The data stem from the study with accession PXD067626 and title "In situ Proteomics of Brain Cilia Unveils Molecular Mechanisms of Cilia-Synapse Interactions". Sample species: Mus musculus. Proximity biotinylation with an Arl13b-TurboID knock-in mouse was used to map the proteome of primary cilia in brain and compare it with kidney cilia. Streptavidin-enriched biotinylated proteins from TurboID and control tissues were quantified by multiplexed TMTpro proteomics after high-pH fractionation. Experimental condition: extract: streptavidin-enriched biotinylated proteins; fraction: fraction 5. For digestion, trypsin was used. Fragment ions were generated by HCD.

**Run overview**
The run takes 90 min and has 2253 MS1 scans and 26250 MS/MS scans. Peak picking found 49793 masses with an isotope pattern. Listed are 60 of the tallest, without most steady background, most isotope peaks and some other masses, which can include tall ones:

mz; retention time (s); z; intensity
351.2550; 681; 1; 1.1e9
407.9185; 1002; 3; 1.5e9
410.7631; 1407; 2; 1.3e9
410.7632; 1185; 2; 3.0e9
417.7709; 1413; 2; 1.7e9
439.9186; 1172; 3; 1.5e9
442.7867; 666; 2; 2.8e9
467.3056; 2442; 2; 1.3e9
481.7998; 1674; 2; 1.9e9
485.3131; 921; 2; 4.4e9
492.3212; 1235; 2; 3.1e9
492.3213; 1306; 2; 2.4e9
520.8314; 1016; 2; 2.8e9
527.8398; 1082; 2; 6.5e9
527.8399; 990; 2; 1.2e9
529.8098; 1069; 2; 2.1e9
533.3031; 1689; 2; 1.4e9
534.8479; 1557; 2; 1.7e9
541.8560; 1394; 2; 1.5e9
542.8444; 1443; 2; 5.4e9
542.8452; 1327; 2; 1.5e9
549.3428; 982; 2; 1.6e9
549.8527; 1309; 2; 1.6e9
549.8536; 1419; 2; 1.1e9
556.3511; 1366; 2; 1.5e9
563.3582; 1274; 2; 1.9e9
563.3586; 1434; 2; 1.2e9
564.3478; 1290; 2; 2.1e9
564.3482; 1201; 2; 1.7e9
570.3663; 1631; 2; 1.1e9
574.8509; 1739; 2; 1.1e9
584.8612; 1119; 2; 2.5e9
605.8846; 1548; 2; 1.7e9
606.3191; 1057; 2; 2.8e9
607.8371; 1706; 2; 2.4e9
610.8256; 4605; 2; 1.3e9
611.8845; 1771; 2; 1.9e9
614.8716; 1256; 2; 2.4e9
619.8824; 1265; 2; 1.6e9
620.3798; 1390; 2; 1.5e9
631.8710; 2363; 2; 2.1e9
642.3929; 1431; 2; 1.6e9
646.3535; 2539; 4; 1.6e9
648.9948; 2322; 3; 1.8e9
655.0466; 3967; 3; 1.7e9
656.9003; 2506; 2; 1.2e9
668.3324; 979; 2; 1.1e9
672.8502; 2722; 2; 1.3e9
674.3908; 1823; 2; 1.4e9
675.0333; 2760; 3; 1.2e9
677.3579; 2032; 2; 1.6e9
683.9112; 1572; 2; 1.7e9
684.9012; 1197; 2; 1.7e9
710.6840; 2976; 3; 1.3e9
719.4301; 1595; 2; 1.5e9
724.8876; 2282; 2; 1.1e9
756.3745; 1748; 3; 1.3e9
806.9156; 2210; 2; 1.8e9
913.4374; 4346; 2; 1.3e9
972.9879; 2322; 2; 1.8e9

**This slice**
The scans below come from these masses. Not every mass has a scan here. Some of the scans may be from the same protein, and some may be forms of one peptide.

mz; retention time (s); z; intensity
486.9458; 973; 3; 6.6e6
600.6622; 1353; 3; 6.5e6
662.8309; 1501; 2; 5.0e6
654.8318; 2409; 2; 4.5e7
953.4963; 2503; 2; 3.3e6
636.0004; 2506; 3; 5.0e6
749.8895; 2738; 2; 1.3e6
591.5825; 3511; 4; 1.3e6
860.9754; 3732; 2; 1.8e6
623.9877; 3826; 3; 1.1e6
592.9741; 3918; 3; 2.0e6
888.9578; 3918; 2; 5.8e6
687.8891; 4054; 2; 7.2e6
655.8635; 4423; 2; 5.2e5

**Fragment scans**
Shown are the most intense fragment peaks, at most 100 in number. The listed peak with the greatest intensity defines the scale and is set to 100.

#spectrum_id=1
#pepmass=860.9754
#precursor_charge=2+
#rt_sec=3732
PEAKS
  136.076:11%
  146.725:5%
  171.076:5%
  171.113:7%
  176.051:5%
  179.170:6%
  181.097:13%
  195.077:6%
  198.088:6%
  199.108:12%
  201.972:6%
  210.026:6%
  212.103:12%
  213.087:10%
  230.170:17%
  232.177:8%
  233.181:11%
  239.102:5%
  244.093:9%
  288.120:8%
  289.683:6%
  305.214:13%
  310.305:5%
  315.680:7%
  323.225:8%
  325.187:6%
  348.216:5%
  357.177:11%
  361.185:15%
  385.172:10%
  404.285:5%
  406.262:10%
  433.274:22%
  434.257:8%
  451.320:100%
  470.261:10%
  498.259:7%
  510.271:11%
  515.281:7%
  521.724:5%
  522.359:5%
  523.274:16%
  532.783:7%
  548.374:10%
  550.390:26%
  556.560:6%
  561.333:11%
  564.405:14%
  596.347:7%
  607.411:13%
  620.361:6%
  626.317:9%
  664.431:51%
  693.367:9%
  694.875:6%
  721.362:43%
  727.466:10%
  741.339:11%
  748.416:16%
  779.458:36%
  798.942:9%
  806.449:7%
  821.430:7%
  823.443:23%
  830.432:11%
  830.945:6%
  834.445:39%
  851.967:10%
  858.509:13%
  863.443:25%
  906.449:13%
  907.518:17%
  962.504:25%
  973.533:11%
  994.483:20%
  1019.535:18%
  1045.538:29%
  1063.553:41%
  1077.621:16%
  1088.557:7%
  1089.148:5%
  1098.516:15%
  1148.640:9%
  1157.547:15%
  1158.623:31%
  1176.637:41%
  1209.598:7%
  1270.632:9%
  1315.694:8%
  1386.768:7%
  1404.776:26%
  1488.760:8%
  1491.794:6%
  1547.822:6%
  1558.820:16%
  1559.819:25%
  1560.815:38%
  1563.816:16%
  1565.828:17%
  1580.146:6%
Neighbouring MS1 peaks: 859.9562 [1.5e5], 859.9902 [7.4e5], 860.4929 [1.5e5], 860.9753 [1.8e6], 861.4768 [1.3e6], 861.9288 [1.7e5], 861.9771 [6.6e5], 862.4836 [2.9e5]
Peptide call: [+304.2071]-TGGIDDMYLK[+304.2071]
Estimated confidence: secure, 99%
Other possibilities: none in contention
Source protein: T-complex protein 1 subunit alpha (Tcp1, P11983)
Peak identities:
| m/z | ion |
|---|---|
| 136.08 | immonium Y |
| 305.21 | whole tag |
| 406.26 | b1 |
| 451.32 | y1 |
| 564.41 | y2 |
| 727.47 | y3 |
| 748.42 | b5 |
| 851.97 | precursor-H2O^2 |
| 858.51 | y4 |
| 863.44 | b6 |
| 973.53 | y5 |
| 994.48 | b7 |
| 1088.56 | y6 |
| 1157.55 | b8 |
| 1270.63 | b9 |
| 1315.69 | y9 |

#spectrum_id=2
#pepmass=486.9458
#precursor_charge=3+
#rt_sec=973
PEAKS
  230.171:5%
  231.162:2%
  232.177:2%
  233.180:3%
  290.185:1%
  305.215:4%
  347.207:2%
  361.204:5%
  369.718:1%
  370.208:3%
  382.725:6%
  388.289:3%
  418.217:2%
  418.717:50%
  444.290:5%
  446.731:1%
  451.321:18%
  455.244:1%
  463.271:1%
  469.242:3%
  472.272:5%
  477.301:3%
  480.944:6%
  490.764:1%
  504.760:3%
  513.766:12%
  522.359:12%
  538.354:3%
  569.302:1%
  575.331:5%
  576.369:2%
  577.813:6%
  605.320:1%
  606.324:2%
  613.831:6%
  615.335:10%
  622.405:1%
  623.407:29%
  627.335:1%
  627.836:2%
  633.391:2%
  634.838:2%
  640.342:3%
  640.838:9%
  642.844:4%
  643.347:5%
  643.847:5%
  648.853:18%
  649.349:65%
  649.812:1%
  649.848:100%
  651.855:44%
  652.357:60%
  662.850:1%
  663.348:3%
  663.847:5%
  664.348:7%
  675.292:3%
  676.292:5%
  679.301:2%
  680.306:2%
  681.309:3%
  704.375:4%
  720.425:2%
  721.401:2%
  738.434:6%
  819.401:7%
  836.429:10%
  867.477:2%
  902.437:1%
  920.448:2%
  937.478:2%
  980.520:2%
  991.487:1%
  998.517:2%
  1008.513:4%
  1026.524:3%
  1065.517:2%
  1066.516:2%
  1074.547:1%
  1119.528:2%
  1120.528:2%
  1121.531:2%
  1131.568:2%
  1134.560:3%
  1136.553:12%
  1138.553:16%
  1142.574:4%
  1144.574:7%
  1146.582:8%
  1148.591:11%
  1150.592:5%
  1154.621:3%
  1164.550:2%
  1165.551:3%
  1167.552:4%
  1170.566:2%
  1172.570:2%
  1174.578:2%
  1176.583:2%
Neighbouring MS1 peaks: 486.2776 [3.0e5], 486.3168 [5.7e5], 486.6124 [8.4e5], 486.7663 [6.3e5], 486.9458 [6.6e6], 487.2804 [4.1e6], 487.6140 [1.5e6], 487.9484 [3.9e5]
Peptide call: [+304.2071]-RMEDTAK[+304.2071]
Estimated confidence: secure, 99%
Other possibilities: none in contention
Source protein: Synaptosomal-associated protein 47 (Snap47, Q8R570)
Peak identities:
| m/z | ion |
|---|---|
| 231.16 | b1^2 |
| 305.22 | whole tag |
| 361.20 | b3^2 |
| 369.72 | y4^2 |
| 418.72 | b4^2 |
| 451.32 | y1 |
| 469.24 | b5^2 |
| 480.94 | precursor-H2O^3 |
| 504.76 | b6^2 |
| 522.36 | y2 |
| 575.33 | b2-NH3 |
| 623.41 | y3 |
| 704.38 | b3-NH3 |
| 720.43 | y4-H2O |
| 721.40 | b3 |
| 738.43 | y4 |
| 819.40 | b4-NH3 |
| 836.43 | b4 |
| 867.48 | y5 |
| 920.45 | b5-NH3 |
| 937.48 | b5 |
| 980.52 | a6 |
| 991.49 | b6-NH3 |
| 998.52 | y6 |
| 1008.51 | b6 |

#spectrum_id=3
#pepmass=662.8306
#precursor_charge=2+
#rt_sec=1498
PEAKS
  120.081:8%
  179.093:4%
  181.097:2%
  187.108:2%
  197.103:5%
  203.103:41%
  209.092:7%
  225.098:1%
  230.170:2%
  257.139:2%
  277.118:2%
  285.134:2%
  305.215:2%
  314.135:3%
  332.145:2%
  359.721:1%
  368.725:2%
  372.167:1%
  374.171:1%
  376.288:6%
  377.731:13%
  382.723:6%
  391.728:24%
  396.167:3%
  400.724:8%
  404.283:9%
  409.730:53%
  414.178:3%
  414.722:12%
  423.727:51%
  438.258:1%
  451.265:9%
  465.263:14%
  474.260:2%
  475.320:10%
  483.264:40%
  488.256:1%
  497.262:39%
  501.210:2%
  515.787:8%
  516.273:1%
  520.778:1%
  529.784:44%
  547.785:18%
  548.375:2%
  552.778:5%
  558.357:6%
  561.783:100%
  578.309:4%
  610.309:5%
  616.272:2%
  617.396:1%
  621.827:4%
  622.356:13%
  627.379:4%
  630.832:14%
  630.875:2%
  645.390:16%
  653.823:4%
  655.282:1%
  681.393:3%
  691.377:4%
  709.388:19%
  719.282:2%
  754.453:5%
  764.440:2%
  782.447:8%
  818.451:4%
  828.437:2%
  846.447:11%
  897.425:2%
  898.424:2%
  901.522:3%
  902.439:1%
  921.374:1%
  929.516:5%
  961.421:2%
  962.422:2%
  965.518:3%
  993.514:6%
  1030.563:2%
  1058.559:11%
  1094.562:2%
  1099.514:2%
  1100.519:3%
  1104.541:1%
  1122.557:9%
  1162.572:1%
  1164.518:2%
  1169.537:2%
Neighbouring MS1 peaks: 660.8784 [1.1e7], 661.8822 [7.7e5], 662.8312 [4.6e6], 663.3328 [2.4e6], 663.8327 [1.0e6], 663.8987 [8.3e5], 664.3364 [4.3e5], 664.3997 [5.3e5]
Peptide call: [+304.2071]-VAM[+15.9949]SHFEPS
Estimated confidence: secure, 99%
Other possibilities: none in contention
Source protein: Aconitate hydratase, mitochondrial (Aco2, Q99KI0)
Peak identities:
| m/z | ion |
|---|---|
| 120.08 | immonium F |
| 197.10 | int. SH-CO |
| 203.10 | y2 |
| 225.10 | int. SH |
| 257.14 | int. HF-CO |
| 277.12 | int. FE |
| 285.13 | int. HF |
| 305.22 | whole tag |
| 314.14 | y3-H2O |
| 332.15 | y3 |
| 372.17 | int. SHF |
| 374.17 | int. FEP |
| 376.29 | a1 |
| 396.17 | int. HFE-H2O |
| 404.28 | b1 |
| 414.18 | int. HFE |
| 414.72 | b5-H2O^2 |
| 423.73 | b5^2 |
| 475.32 | b2 |
| 488.26 | b6-H2O^2 |
| 497.26 | b6^2 |
| 501.21 | int. SHFE |
| 552.78 | b7-H2O^2 |
| 558.36 | b3-CH4SO |
| 561.78 | b7^2 |
| 610.31 | b8^2 |
| 616.27 | y5 |
| 622.36 | b3 |
| 630.83 | precursor-CH4SO^2 |
| 645.39 | b4-CH4SO |
| 653.82 | precursor-H2O^2 |
| 681.39 | a4 |
| 691.38 | b4-H2O |
| 709.39 | b4 |
| 782.45 | b5-CH4SO |
| 818.45 | a5 |
| 828.44 | b5-H2O |
| 846.45 | b5 |
| 921.37 | y8 |
| 929.52 | b6-CH4SO |
| 965.52 | a6 |
| 993.51 | b6 |
| 1058.56 | b7-CH4SO |
| 1094.56 | a7 |
| 1104.54 | b7-H2O |
| 1122.56 | b7 |

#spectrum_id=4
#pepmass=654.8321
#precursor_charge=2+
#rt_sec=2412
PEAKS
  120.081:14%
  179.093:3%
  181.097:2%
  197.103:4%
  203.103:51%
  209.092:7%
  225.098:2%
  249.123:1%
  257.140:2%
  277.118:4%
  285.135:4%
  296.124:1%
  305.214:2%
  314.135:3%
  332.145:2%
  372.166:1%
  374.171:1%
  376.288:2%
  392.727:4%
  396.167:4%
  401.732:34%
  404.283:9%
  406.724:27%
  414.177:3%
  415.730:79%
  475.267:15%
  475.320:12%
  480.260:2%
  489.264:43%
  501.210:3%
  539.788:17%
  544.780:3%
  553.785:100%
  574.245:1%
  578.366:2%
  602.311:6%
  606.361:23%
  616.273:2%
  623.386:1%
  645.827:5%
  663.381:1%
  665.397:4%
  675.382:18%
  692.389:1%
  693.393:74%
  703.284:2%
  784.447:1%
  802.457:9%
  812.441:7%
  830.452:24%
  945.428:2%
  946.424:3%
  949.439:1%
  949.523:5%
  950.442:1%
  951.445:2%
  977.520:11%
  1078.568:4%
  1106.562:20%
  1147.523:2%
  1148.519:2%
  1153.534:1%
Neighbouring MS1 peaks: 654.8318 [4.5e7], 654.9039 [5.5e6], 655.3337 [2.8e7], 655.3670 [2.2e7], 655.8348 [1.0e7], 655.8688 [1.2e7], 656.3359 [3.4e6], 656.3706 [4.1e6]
Relative to scan 3, the neutral mass is about 16.00 Da lighter. The peaks in common include that scan's b1, b2, y2, y3 and y5. Moved by the same mass, divided by the ion's charge: scan 3's b3 to 606.36, b4 to 693.39, b5 to 830.45, b5^2 to 415.73, b6 to 977.52.
Peptide call: [+304.2071]-VAMSHFEPS
Estimated confidence: secure, 99%
Other possibilities: none in contention
Source protein: Aconitate hydratase, mitochondrial (Aco2, Q99KI0)
Peak identities:
| m/z | ion |
|---|---|
| 120.08 | immonium F |
| 197.10 | int. SH-CO |
| 203.10 | y2 |
| 225.10 | int. SH |
| 249.12 | int. FE-CO |
| 257.14 | int. HF-CO |
| 277.12 | int. FE |
| 285.14 | int. HF |
| 305.21 | whole tag |
| 314.14 | y3-H2O |
| 332.15 | y3 |
| 372.17 | int. SHF |
| 374.17 | int. FEP |
| 376.29 | a1 |
| 396.17 | int. HFE-H2O |
| 404.28 | b1 |
| 406.72 | b5-H2O^2 |
| 414.18 | int. HFE |
| 415.73 | b5^2 |
| 475.32 | b2 |
| 480.26 | b6-H2O^2 |
| 489.26 | b6^2 |
| 501.21 | int. SHFE |
| 544.78 | b7-H2O^2 |
| 553.79 | b7^2 |
| 578.37 | a3 |
| 602.31 | b8^2 |
| 606.36 | b3 |
| 616.27 | y5 |
| 645.83 | precursor-H2O^2 |
| 665.40 | a4 |
| 675.38 | b4-H2O |
| 693.39 | b4 |
| 802.46 | a5 |
| 812.44 | b5-H2O |
| 830.45 | b5 |
| 949.52 | a6 |
| 977.52 | b6 |
| 1078.57 | a7 |
| 1106.56 | b7 |

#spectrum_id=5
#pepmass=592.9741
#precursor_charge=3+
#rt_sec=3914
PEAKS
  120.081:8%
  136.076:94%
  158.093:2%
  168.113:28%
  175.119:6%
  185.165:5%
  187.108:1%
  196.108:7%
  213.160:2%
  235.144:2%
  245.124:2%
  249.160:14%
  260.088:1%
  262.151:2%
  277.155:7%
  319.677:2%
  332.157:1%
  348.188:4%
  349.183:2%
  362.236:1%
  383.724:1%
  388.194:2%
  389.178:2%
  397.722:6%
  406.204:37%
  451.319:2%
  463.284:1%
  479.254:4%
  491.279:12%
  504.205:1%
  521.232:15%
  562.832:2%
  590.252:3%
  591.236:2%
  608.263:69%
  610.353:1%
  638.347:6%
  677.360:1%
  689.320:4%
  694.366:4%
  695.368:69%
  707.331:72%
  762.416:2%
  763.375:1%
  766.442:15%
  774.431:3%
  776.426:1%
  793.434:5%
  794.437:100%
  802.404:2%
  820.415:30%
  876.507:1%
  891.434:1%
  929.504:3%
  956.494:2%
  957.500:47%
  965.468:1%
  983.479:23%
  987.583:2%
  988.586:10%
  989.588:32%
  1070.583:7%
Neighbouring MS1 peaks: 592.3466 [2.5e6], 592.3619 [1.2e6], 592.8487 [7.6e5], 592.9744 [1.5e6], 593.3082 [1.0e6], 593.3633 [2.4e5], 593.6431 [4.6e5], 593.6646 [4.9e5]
Peptide call: [+304.2071]-GEFGVYLVSDGSSR
Estimated confidence: secure, 99%
Other possibilities: none in contention
Source protein: NADH dehydrogenase [ubiquinone] iron-sulfur protein 2, mitochondrial (Ndufs2, Q91WD5)
Peak identities:
| m/z | ion |
|---|---|
| 120.08 | immonium F |
| 136.08 | immonium Y |
| 158.09 | y1-NH3 |
| 175.12 | y1 |
| 185.17 | int. LV-CO |
| 187.11 | int. VS |
| 213.16 | int. LV |
| 245.12 | y2-NH3 |
| 249.16 | int. YL-CO |
| 260.09 | int. SDG |
| 262.15 | y2 |
| 277.16 | int. YL |
| 332.16 | y3-NH3 |
| 349.18 | y3 |
| 362.24 | b1 |
| 388.19 | y4-H2O |
| 389.18 | y4-NH3 |
| 406.20 | y4 |
| 463.28 | a2 |
| 491.28 | b2 |
| 504.21 | y5-NH3 |
| 521.23 | y5 |
| 590.25 | y6-H2O |
| 591.24 | y6-NH3 |
| 608.26 | y6 |
| 610.35 | a3 |
| 638.35 | b3 |
| 677.36 | b4-H2O |
| 689.32 | y7-H2O |
| 695.37 | b4 |
| 707.33 | y7 |
| 766.44 | a5 |
| 776.43 | b5-H2O |
| 794.44 | b5 |
| 802.40 | y8-H2O |
| 820.42 | y8 |
| 929.50 | a6 |
| 957.50 | b6 |
| 965.47 | y9-H2O |
| 983.48 | y9 |
| 1070.58 | b7 |

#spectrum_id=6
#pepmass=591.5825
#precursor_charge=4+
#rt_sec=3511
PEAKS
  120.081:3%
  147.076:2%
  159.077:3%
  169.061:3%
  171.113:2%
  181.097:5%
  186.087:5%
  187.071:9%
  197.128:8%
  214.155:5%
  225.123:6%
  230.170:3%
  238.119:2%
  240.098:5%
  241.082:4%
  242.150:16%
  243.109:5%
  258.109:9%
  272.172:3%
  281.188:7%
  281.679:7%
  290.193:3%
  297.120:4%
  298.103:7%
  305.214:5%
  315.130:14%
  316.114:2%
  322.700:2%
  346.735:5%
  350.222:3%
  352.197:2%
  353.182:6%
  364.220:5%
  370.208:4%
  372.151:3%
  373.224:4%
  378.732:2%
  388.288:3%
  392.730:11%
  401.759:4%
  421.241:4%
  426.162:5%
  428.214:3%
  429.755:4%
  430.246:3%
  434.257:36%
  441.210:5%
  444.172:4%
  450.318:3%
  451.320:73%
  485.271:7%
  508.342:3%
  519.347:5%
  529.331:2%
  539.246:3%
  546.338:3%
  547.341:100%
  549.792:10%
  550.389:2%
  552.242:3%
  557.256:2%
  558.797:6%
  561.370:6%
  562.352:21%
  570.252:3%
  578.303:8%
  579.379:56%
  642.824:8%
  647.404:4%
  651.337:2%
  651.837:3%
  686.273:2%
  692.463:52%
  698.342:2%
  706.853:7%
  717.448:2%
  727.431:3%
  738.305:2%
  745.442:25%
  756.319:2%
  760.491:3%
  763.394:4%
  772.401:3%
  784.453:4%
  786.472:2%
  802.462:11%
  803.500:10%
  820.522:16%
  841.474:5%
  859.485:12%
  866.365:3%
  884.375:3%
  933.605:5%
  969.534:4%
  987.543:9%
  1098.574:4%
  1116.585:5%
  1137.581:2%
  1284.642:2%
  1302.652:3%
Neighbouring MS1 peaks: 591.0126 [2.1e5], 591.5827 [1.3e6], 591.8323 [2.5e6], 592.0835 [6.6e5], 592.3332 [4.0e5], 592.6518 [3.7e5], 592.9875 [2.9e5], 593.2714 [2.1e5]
Peptide call: [+304.2071]-ELPTGGQEGEQLQLQK[+304.2071]
Estimated confidence: secure, 99%
Other possibilities: none in contention
Source protein: Synaptosomal-associated protein 47 (Snap47, Q8R570)
Peak identities:
| m/z | ion |
|---|---|
| 159.08 | int. TG |
| 169.06 | int. EG-H2O |
| 186.09 | int. GQ |
| 187.07 | int. EG |
| 214.16 | int. QL-CO |
| 240.10 | int. QE-H2O |
| 242.15 | int. QL |
| 243.11 | int. GGQ |
| 258.11 | int. QE |
| 281.68 | y2-NH3^2 |
| 290.19 | y2^2 |
| 297.12 | int. GQE-H2O |
| 298.10 | int. EGE-H2O |
| 305.21 | whole tag |
| 315.13 | int. GQE |
| 316.11 | int. EGE |
| 346.74 | y3^2 |
| 370.21 | int. QLQ |
| 372.15 | int. GGQE |
| 428.21 | int. GEQL |
| 434.26 | b1 |
| 441.21 | int. PTGGQ |
| 444.17 | int. QEGE |
| 451.32 | y1 |
| 519.35 | a2 |
| 529.33 | b2-H2O |
| 547.34 | b2 |
| 561.37 | y2-H2O |
| 562.35 | y2-NH3 |
| 570.25 | int. PTGGQE |
| 579.38 | y2 |
| 692.46 | y3 |
| 717.45 | a4 |
| 727.43 | b4-H2O |
| 745.44 | b4 |
| 784.45 | b5-H2O |
| 802.46 | b5 |
| 803.50 | y4-NH3 |
| 820.52 | y4 |
| 841.47 | b6-H2O |
| 859.49 | b6 |
| 933.61 | y5 |
| 969.53 | b7-H2O |
| 987.54 | b7 |
| 1098.57 | b8-H2O |
| 1116.59 | b8 |
| 1284.64 | b10-H2O |
| 1302.65 | b10 |

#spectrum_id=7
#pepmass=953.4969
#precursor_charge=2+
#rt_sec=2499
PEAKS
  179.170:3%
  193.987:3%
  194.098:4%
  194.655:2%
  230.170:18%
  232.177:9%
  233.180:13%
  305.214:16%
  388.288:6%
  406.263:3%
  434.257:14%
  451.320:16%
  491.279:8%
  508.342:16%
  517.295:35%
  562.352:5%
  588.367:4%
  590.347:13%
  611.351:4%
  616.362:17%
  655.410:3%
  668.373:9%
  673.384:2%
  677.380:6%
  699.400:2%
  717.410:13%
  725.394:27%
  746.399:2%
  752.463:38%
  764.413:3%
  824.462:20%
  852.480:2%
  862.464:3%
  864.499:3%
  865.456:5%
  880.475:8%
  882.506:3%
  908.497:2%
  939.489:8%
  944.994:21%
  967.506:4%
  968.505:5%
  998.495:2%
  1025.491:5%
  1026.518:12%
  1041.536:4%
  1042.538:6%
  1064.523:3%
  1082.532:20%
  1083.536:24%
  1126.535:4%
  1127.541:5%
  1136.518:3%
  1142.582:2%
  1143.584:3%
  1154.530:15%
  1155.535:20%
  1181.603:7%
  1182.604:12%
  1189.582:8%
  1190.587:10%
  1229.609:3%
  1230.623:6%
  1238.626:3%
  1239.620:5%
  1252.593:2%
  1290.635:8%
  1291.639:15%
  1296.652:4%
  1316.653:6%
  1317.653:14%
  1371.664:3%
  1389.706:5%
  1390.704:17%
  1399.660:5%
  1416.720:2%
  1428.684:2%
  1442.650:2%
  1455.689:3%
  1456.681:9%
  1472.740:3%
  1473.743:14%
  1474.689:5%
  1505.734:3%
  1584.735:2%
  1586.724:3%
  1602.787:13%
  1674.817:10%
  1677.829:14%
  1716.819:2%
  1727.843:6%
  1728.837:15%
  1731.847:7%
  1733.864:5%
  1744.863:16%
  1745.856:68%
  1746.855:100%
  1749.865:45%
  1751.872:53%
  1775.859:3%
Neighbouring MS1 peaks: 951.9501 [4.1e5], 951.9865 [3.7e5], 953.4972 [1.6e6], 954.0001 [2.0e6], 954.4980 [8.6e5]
Peptide call: [+304.2071]-EGVSSTC[+57.0215]EPFGK[+304.2071]
Estimated confidence: secure, 99%
Other possibilities: none in contention
Source protein: Synaptosomal-associated protein 47 (Snap47, Q8R570)
Peak identities:
| m/z | ion |
|---|---|
| 305.21 | whole tag |
| 406.26 | a1 |
| 434.26 | b1 |
| 451.32 | y1 |
| 491.28 | b2 |
| 508.34 | y2 |
| 562.35 | a3 |
| 590.35 | b3 |
| 655.41 | y3 |
| 677.38 | b4 |
| 746.40 | b5-H2O |
| 752.46 | y4 |
| 764.41 | b5 |
| 865.46 | b6 |
| 1025.49 | b7 |
| 1041.54 | y6 |
| 1126.54 | a8 |
| 1127.54 | a8 M+1 |
| 1136.52 | b8-H2O |
| 1142.58 | y7 |
| 1143.58 | y7 M+1 |
| 1154.53 | b8 |
| 1155.54 | b8 M+1 |
| 1229.61 | y8 |
| 1316.65 | y9 |
| 1472.74 | y11 |
Likely interfering peptide: [+304.2071]-PDVTYSDVGGC[+57.0215]K[+304.2071]/2 at m/z 953.50, with b2 517.30, y2 611.35, b3 616.36, y3 668.37, b4 717.41, y4 725.39, y5 824.46, b5 880.48, y6 939.49, b6 967.51, y7 1026.52, b7 1082.53, b8 1181.60, y8 1189.58, b9 1238.63, y9 1290.64, y10 1389.71

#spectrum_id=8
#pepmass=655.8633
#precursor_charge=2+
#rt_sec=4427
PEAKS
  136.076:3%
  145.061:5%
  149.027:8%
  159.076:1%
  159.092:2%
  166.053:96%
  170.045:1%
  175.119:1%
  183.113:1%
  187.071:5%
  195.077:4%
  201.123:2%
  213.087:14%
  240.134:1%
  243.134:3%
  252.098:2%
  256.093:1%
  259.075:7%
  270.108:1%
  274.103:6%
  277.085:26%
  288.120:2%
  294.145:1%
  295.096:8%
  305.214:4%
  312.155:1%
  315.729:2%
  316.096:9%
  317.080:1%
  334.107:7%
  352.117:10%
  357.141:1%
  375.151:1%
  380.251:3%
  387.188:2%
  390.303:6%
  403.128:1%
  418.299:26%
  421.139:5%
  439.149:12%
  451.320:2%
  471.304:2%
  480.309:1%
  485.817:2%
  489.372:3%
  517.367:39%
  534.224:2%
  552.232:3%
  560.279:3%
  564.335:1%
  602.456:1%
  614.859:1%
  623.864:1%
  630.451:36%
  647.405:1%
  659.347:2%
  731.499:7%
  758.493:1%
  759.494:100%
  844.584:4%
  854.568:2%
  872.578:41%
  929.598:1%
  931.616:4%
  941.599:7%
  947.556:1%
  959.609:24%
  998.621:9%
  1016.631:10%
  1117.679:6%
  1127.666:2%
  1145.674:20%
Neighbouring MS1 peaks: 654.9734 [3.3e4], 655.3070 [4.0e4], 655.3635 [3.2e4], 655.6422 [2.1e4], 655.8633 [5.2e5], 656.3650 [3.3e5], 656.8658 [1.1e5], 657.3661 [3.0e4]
Peptide call: [+304.2071]-LVLELSGEM[+15.9949]
Estimated confidence: secure, 99%
Other possibilities: none in contention
Source protein: NADH dehydrogenase [ubiquinone] iron-sulfur protein 2, mitochondrial (Ndufs2, Q91WD5)
Peak identities:
| m/z | ion |
|---|---|
| 145.06 | int. SG |
| 159.08 | int. GE-CO |
| 166.05 | y1 |
| 183.11 | int. LS-H2O |
| 187.07 | int. GE |
| 201.12 | int. LS |
| 243.13 | int. LE |
| 256.09 | int. SGE-H2O |
| 274.10 | int. SGE |
| 277.09 | y2-H2O |
| 288.12 | y3-CH4SO |
| 295.10 | y2 |
| 305.21 | whole tag |
| 334.11 | y3-H2O |
| 352.12 | y3 |
| 375.15 | y4-CH4SO |
| 387.19 | int. ELSG |
| 390.30 | a1 |
| 418.30 | b1 |
| 421.14 | y4-H2O |
| 439.15 | y4 |
| 489.37 | a2 |
| 517.37 | b2 |
| 534.22 | y5-H2O |
| 552.23 | y5 |
| 602.46 | a3 |
| 623.86 | precursor-CH4SO^2 |
| 630.45 | b3 |
| 731.50 | a4 |
| 759.49 | b4 |
| 844.58 | a5 |
| 854.57 | b5-H2O |
| 872.58 | b5 |
| 931.62 | a6 |
| 941.60 | b6-H2O |
| 959.61 | b6 |
| 998.62 | b7-H2O |
| 1016.63 | b7 |
| 1117.68 | a8 |
| 1127.67 | b8-H2O |
| 1145.67 | b8 |

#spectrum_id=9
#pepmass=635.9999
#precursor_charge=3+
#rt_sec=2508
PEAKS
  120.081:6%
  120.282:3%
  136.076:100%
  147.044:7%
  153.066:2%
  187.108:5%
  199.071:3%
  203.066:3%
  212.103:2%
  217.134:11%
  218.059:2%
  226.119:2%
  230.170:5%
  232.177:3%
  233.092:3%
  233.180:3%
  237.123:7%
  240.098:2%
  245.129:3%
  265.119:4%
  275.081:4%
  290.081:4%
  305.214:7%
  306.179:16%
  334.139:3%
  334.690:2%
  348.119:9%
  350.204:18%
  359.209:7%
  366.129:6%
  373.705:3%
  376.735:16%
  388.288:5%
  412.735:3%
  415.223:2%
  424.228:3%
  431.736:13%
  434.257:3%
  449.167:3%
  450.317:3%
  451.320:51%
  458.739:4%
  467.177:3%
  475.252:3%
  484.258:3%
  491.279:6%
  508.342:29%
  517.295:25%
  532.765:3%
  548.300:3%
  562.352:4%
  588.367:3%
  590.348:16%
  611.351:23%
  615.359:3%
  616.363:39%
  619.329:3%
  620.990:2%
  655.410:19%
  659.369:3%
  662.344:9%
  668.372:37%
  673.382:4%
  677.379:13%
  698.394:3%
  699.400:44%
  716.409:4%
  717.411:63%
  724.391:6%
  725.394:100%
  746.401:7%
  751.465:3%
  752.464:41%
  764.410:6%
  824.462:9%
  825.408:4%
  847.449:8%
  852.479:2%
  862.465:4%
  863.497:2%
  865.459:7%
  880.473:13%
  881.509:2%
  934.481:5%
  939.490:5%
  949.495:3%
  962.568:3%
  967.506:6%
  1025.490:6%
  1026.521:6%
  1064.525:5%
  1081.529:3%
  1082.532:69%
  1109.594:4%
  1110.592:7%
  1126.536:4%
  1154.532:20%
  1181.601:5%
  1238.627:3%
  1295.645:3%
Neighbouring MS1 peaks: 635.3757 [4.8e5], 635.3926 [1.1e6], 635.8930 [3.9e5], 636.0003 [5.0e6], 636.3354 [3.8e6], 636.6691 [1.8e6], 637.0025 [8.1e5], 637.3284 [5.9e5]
Same neutral mass as scan 7, in a different charge state and at about the same time. The peaks in common include that scan's b5, b6, b7, b8, y1, y2, y3 and y4.
Peptide call: [+304.2071]-EGVSSTC[+57.0215]EPFGK[+304.2071]
Estimated confidence: secure, 99%
Other possibilities: none in contention
Source protein: Synaptosomal-associated protein 47 (Snap47, Q8R570)
Peak identities:
| m/z | ion |
|---|---|
| 120.08 | immonium F |
| 305.21 | whole tag |
| 376.74 | y4^2 |
| 434.26 | b1 |
| 451.32 | y1 |
| 491.28 | b2 |
| 508.34 | y2 |
| 562.35 | a3 |
| 590.35 | b3 |
| 655.41 | y3 |
| 659.37 | b4-H2O |
| 677.38 | b4 |
| 746.40 | b5-H2O |
| 752.46 | y4 |
| 764.41 | b5 |
| 847.45 | b6-H2O |
| 863.50 | y5-H2O |
| 865.46 | b6 |
| 881.51 | y5 |
| 1025.49 | b7 |
| 1126.54 | a8 |
| 1154.53 | b8 |
Likely interfering peptide: [+304.2071]-PDVTYSDVGGC[+57.0215]K[+304.2071]/3 at m/z 636.00, with b2 517.30, y2 611.35, b3 616.36, y3 668.37, b4 717.41, y4 725.39, y5 824.46, b5 880.47, y6 939.49, b6 967.51, y7 1026.52, b7 1082.53, b8 1181.60, b9 1238.63, b10 1295.65

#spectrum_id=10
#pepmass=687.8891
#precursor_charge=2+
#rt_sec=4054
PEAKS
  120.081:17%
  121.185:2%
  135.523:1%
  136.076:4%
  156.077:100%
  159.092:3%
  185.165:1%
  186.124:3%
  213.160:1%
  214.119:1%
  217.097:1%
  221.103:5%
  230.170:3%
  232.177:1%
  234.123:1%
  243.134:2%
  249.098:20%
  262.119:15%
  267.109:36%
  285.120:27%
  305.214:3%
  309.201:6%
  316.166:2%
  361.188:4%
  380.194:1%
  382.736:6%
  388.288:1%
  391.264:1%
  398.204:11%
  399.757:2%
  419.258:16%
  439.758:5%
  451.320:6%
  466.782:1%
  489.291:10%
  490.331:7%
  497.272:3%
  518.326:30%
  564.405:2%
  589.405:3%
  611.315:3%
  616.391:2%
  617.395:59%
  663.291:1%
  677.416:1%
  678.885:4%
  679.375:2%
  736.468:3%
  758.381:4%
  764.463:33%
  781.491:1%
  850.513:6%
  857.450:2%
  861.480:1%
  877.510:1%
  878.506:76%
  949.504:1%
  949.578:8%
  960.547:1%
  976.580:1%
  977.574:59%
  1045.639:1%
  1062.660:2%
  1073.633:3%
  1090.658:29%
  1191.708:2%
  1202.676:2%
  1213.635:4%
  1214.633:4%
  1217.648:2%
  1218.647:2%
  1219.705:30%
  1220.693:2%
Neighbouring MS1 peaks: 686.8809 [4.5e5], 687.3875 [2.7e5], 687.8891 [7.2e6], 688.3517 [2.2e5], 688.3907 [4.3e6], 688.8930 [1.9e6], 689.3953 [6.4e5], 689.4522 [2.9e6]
Peptide call: [+304.2071]-NVVFNVIEH
Estimated confidence: secure, 99%
Other possibilities: none in contention
Source protein: Synaptosomal-associated protein 47 (Snap47, Q8R570)
Peak identities:
| m/z | ion |
|---|---|
| 120.08 | immonium F |
| 156.08 | y1 |
| 185.17 | int. VI-CO |
| 186.12 | int. NV-CO |
| 213.16 | int. VI |
| 214.12 | int. NV |
| 234.12 | int. FN-CO |
| 243.13 | int. IE |
| 262.12 | int. FN |
| 267.11 | y2-H2O |
| 285.12 | y2 |
| 305.21 | whole tag |
| 361.19 | int. VFN |
| 380.19 | y3-H2O |
| 391.26 | a1 |
| 398.20 | y3 |
| 419.26 | b1 |
| 490.33 | a2 |
| 497.27 | y4 |
| 518.33 | b2 |
| 589.41 | a3 |
| 611.32 | y5 |
| 617.40 | b3 |
| 678.89 | precursor-H2O^2 |
| 679.38 | precursor-NH3^2 |
| 736.47 | a4 |
| 758.38 | y6 |
| 764.46 | b4 |
| 850.51 | a5 |
| 857.45 | y7 |
| 861.48 | b5-NH3 |
| 878.51 | b5 |
| 949.58 | a6 |
| 960.55 | b6-NH3 |
| 977.57 | b6 |
| 1062.66 | a7 |
| 1073.63 | b7-NH3 |
| 1090.66 | b7 |
| 1191.71 | a8 |
| 1202.68 | b8-NH3 |
| 1219.71 | b8 |

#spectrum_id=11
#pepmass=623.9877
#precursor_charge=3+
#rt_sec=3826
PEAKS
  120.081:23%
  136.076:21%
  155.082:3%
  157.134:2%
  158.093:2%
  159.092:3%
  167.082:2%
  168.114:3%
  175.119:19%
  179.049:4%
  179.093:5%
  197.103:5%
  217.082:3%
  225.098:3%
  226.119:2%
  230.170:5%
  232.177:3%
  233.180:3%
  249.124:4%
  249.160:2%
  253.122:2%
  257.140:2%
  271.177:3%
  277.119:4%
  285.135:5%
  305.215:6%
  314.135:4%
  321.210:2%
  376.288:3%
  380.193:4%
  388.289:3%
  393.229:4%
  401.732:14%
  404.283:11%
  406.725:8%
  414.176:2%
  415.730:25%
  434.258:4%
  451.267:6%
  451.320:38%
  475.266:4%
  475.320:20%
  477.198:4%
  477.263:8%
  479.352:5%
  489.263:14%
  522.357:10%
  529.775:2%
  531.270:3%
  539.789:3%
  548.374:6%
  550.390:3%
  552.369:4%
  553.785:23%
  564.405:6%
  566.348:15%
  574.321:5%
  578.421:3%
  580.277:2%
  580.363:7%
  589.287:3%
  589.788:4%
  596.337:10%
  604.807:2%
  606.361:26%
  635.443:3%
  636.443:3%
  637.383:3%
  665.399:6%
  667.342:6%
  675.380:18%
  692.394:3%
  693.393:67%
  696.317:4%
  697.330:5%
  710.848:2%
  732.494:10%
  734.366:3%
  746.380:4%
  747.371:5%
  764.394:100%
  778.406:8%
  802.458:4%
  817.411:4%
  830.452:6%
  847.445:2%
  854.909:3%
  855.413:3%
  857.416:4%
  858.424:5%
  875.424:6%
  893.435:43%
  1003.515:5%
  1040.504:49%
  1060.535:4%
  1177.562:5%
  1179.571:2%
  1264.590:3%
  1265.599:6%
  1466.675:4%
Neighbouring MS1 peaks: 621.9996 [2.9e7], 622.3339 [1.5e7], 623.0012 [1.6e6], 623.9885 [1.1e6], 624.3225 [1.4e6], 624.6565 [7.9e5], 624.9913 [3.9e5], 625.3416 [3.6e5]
Against scan 4, the neutral mass is about 561.29 Da heavier. The peaks in common include that scan's b1, b2, b3, b4, b5, b5^2, b6^2 and b7^2. Shifted by that mass: that scan's y2 to 764.39 (y6 here), y3 to 893.44 (y7 here), y5 to 1177.56 (y9 here).
Peptide call: [+304.2071]-VAMSHFEPSEYIR
Estimated confidence: secure, 99%
Other possibilities: none in contention
Source protein: Aconitate hydratase, mitochondrial (Aco2, Q99KI0)
Peak identities:
| m/z | ion |
|---|---|
| 120.08 | immonium F |
| 136.08 | immonium Y |
| 158.09 | y1-NH3 |
| 175.12 | y1 |
| 197.10 | int. SH-CO |
| 217.08 | int. SE |
| 225.10 | int. SH |
| 249.12 | int. FE-CO |
| 257.14 | int. HF-CO |
| 271.18 | y2-NH3 |
| 277.12 | int. FE |
| 285.14 | int. HF |
| 305.22 | whole tag |
| 314.14 | int. EPS |
| 376.29 | a1 |
| 404.28 | b1 |
| 406.73 | b5-H2O^2 |
| 414.18 | int. HFE |
| 415.73 | b5^2 |
| 451.27 | y3 |
| 475.32 | b2 |
| 477.20 | int. PSEY |
| 489.26 | b6^2 |
| 553.79 | b7^2 |
| 580.28 | y9-H2O^2 |
| 589.29 | y9^2 |
| 606.36 | b3 |
| 665.40 | a4 |
| 667.34 | y5 |
| 675.38 | b4-H2O |
| 693.39 | b4 |
| 746.38 | y6-H2O |
| 747.37 | y6-NH3 |
| 764.39 | y6 |
| 802.46 | a5 |
| 830.45 | b5 |
| 875.42 | y7-H2O |
| 893.44 | y7 |
| 1040.50 | y8 |
| 1177.56 | y9 |
| 1264.59 | y10 |
| 1466.68 | y12 |

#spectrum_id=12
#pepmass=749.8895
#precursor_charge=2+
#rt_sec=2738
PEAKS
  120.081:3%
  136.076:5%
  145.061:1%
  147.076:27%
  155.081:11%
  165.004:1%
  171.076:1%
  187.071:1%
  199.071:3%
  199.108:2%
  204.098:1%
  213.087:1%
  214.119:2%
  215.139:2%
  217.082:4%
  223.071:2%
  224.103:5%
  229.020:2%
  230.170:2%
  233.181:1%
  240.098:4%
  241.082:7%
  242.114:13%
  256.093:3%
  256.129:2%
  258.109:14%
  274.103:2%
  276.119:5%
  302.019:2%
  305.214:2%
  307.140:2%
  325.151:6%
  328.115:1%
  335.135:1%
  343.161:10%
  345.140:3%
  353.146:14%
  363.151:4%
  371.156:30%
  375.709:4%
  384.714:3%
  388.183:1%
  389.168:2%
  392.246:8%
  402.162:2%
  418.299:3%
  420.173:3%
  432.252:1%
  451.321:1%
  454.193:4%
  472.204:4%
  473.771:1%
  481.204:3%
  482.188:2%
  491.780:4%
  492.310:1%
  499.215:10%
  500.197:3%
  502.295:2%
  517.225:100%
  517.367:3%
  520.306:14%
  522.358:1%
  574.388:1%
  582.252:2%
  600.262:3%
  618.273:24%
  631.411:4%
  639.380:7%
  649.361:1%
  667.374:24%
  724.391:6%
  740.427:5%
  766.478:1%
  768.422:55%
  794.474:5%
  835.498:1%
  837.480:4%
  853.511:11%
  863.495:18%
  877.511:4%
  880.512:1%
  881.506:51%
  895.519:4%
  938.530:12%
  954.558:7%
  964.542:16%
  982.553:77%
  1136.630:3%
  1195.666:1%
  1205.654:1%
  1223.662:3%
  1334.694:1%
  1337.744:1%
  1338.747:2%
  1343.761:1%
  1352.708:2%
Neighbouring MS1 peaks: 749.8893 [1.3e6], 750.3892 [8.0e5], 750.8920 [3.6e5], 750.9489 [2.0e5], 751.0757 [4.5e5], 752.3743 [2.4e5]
Peptide call: [+304.2071]-SQFTITPGSEQ
Estimated confidence: secure, 99%
Other possibilities: none in contention
Source protein: Aconitate hydratase, mitochondrial (Aco2, Q99KI0)
Peak identities:
| m/z | ion |
|---|---|
| 120.08 | immonium F |
| 145.06 | int. GS |
| 147.08 | y1 |
| 155.08 | int. PG |
| 199.07 | int. SE-H2O |
| 199.11 | int. TP |
| 215.14 | int. TI |
| 217.08 | int. SE |
| 224.10 | int. PGS-H2O |
| 242.11 | int. PGS |
| 256.09 | int. GSE-H2O |
| 256.13 | int. TPG |
| 258.11 | y2-H2O |
| 274.10 | int. GSE |
| 276.12 | y2 |
| 305.21 | whole tag |
| 343.16 | int. TPGS |
| 345.14 | y3-H2O |
| 363.15 | y3 |
| 371.16 | int. PGSE |
| 392.25 | b1 |
| 402.16 | y4-H2O |
| 420.17 | y4 |
| 492.31 | a2 |
| 499.22 | y5-H2O |
| 500.20 | y5-NH3 |
| 502.30 | b2-H2O |
| 517.23 | y5 |
| 520.31 | b2 |
| 600.26 | y6-H2O |
| 618.27 | y6 |
| 639.38 | a3 |
| 649.36 | b3-H2O |
| 667.37 | b3 |
| 740.43 | a4 |
| 768.42 | b4 |
| 853.51 | a5 |
| 863.50 | b5-H2O |
| 881.51 | b5 |
| 954.56 | a6 |
| 964.54 | b6-H2O |
| 982.55 | b6 |
| 1136.63 | b8 |
| 1195.67 | a9 |
| 1205.65 | b9-H2O |
| 1223.66 | b9 |
| 1334.69 | b10-H2O |
| 1352.71 | b10 |

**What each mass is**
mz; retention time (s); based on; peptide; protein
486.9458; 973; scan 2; [+304.2071]-RMEDTAK[+304.2071]; Snap47
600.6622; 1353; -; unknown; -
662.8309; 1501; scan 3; [+304.2071]-VAM[+15.9949]SHFEPS; Aco2
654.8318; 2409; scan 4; [+304.2071]-VAMSHFEPS; Aco2
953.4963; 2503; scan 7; [+304.2071]-EGVSSTC[+57.0215]EPFGK[+304.2071]; Snap47
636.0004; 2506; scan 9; [+304.2071]-EGVSSTC[+57.0215]EPFGK[+304.2071]; Snap47
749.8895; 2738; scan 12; [+304.2071]-SQFTITPGSEQ; Aco2
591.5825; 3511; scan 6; [+304.2071]-ELPTGGQEGEQLQLQK[+304.2071]; Snap47
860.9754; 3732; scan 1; [+304.2071]-TGGIDDMYLK[+304.2071]; Tcp1
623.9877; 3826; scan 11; [+304.2071]-VAMSHFEPSEYIR; Aco2
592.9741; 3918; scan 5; [+304.2071]-GEFGVYLVSDGSSR; Ndufs2
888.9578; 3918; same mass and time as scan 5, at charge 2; [+304.2071]-GEFGVYLVSDGSSR; Ndufs2
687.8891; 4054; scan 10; [+304.2071]-NVVFNVIEH; Snap47
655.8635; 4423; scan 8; [+304.2071]-LVLELSGEM[+15.9949]; Ndufs2

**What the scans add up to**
- Scans 2, 6, 7, 9 and 10: 4 peptides of Synaptosomal-associated protein 47 (Snap47, Q8R570). These scans cover residues 88-96, 132-138, 194-205 and 335-350 of its 413 residues.
- Scans 3, 4, 11 and 12: 3 peptides of Aconitate hydratase, mitochondrial (Aco2, Q99KI0). These scans cover residues 32-44 and 412-422 of its 780 residues.
- Scans 5 and 8: 2 peptides of NADH dehydrogenase [ubiquinone] iron-sulfur protein 2, mitochondrial (Ndufs2, Q91WD5). These scans cover residues 97-105 and 405-418 of its 463 residues.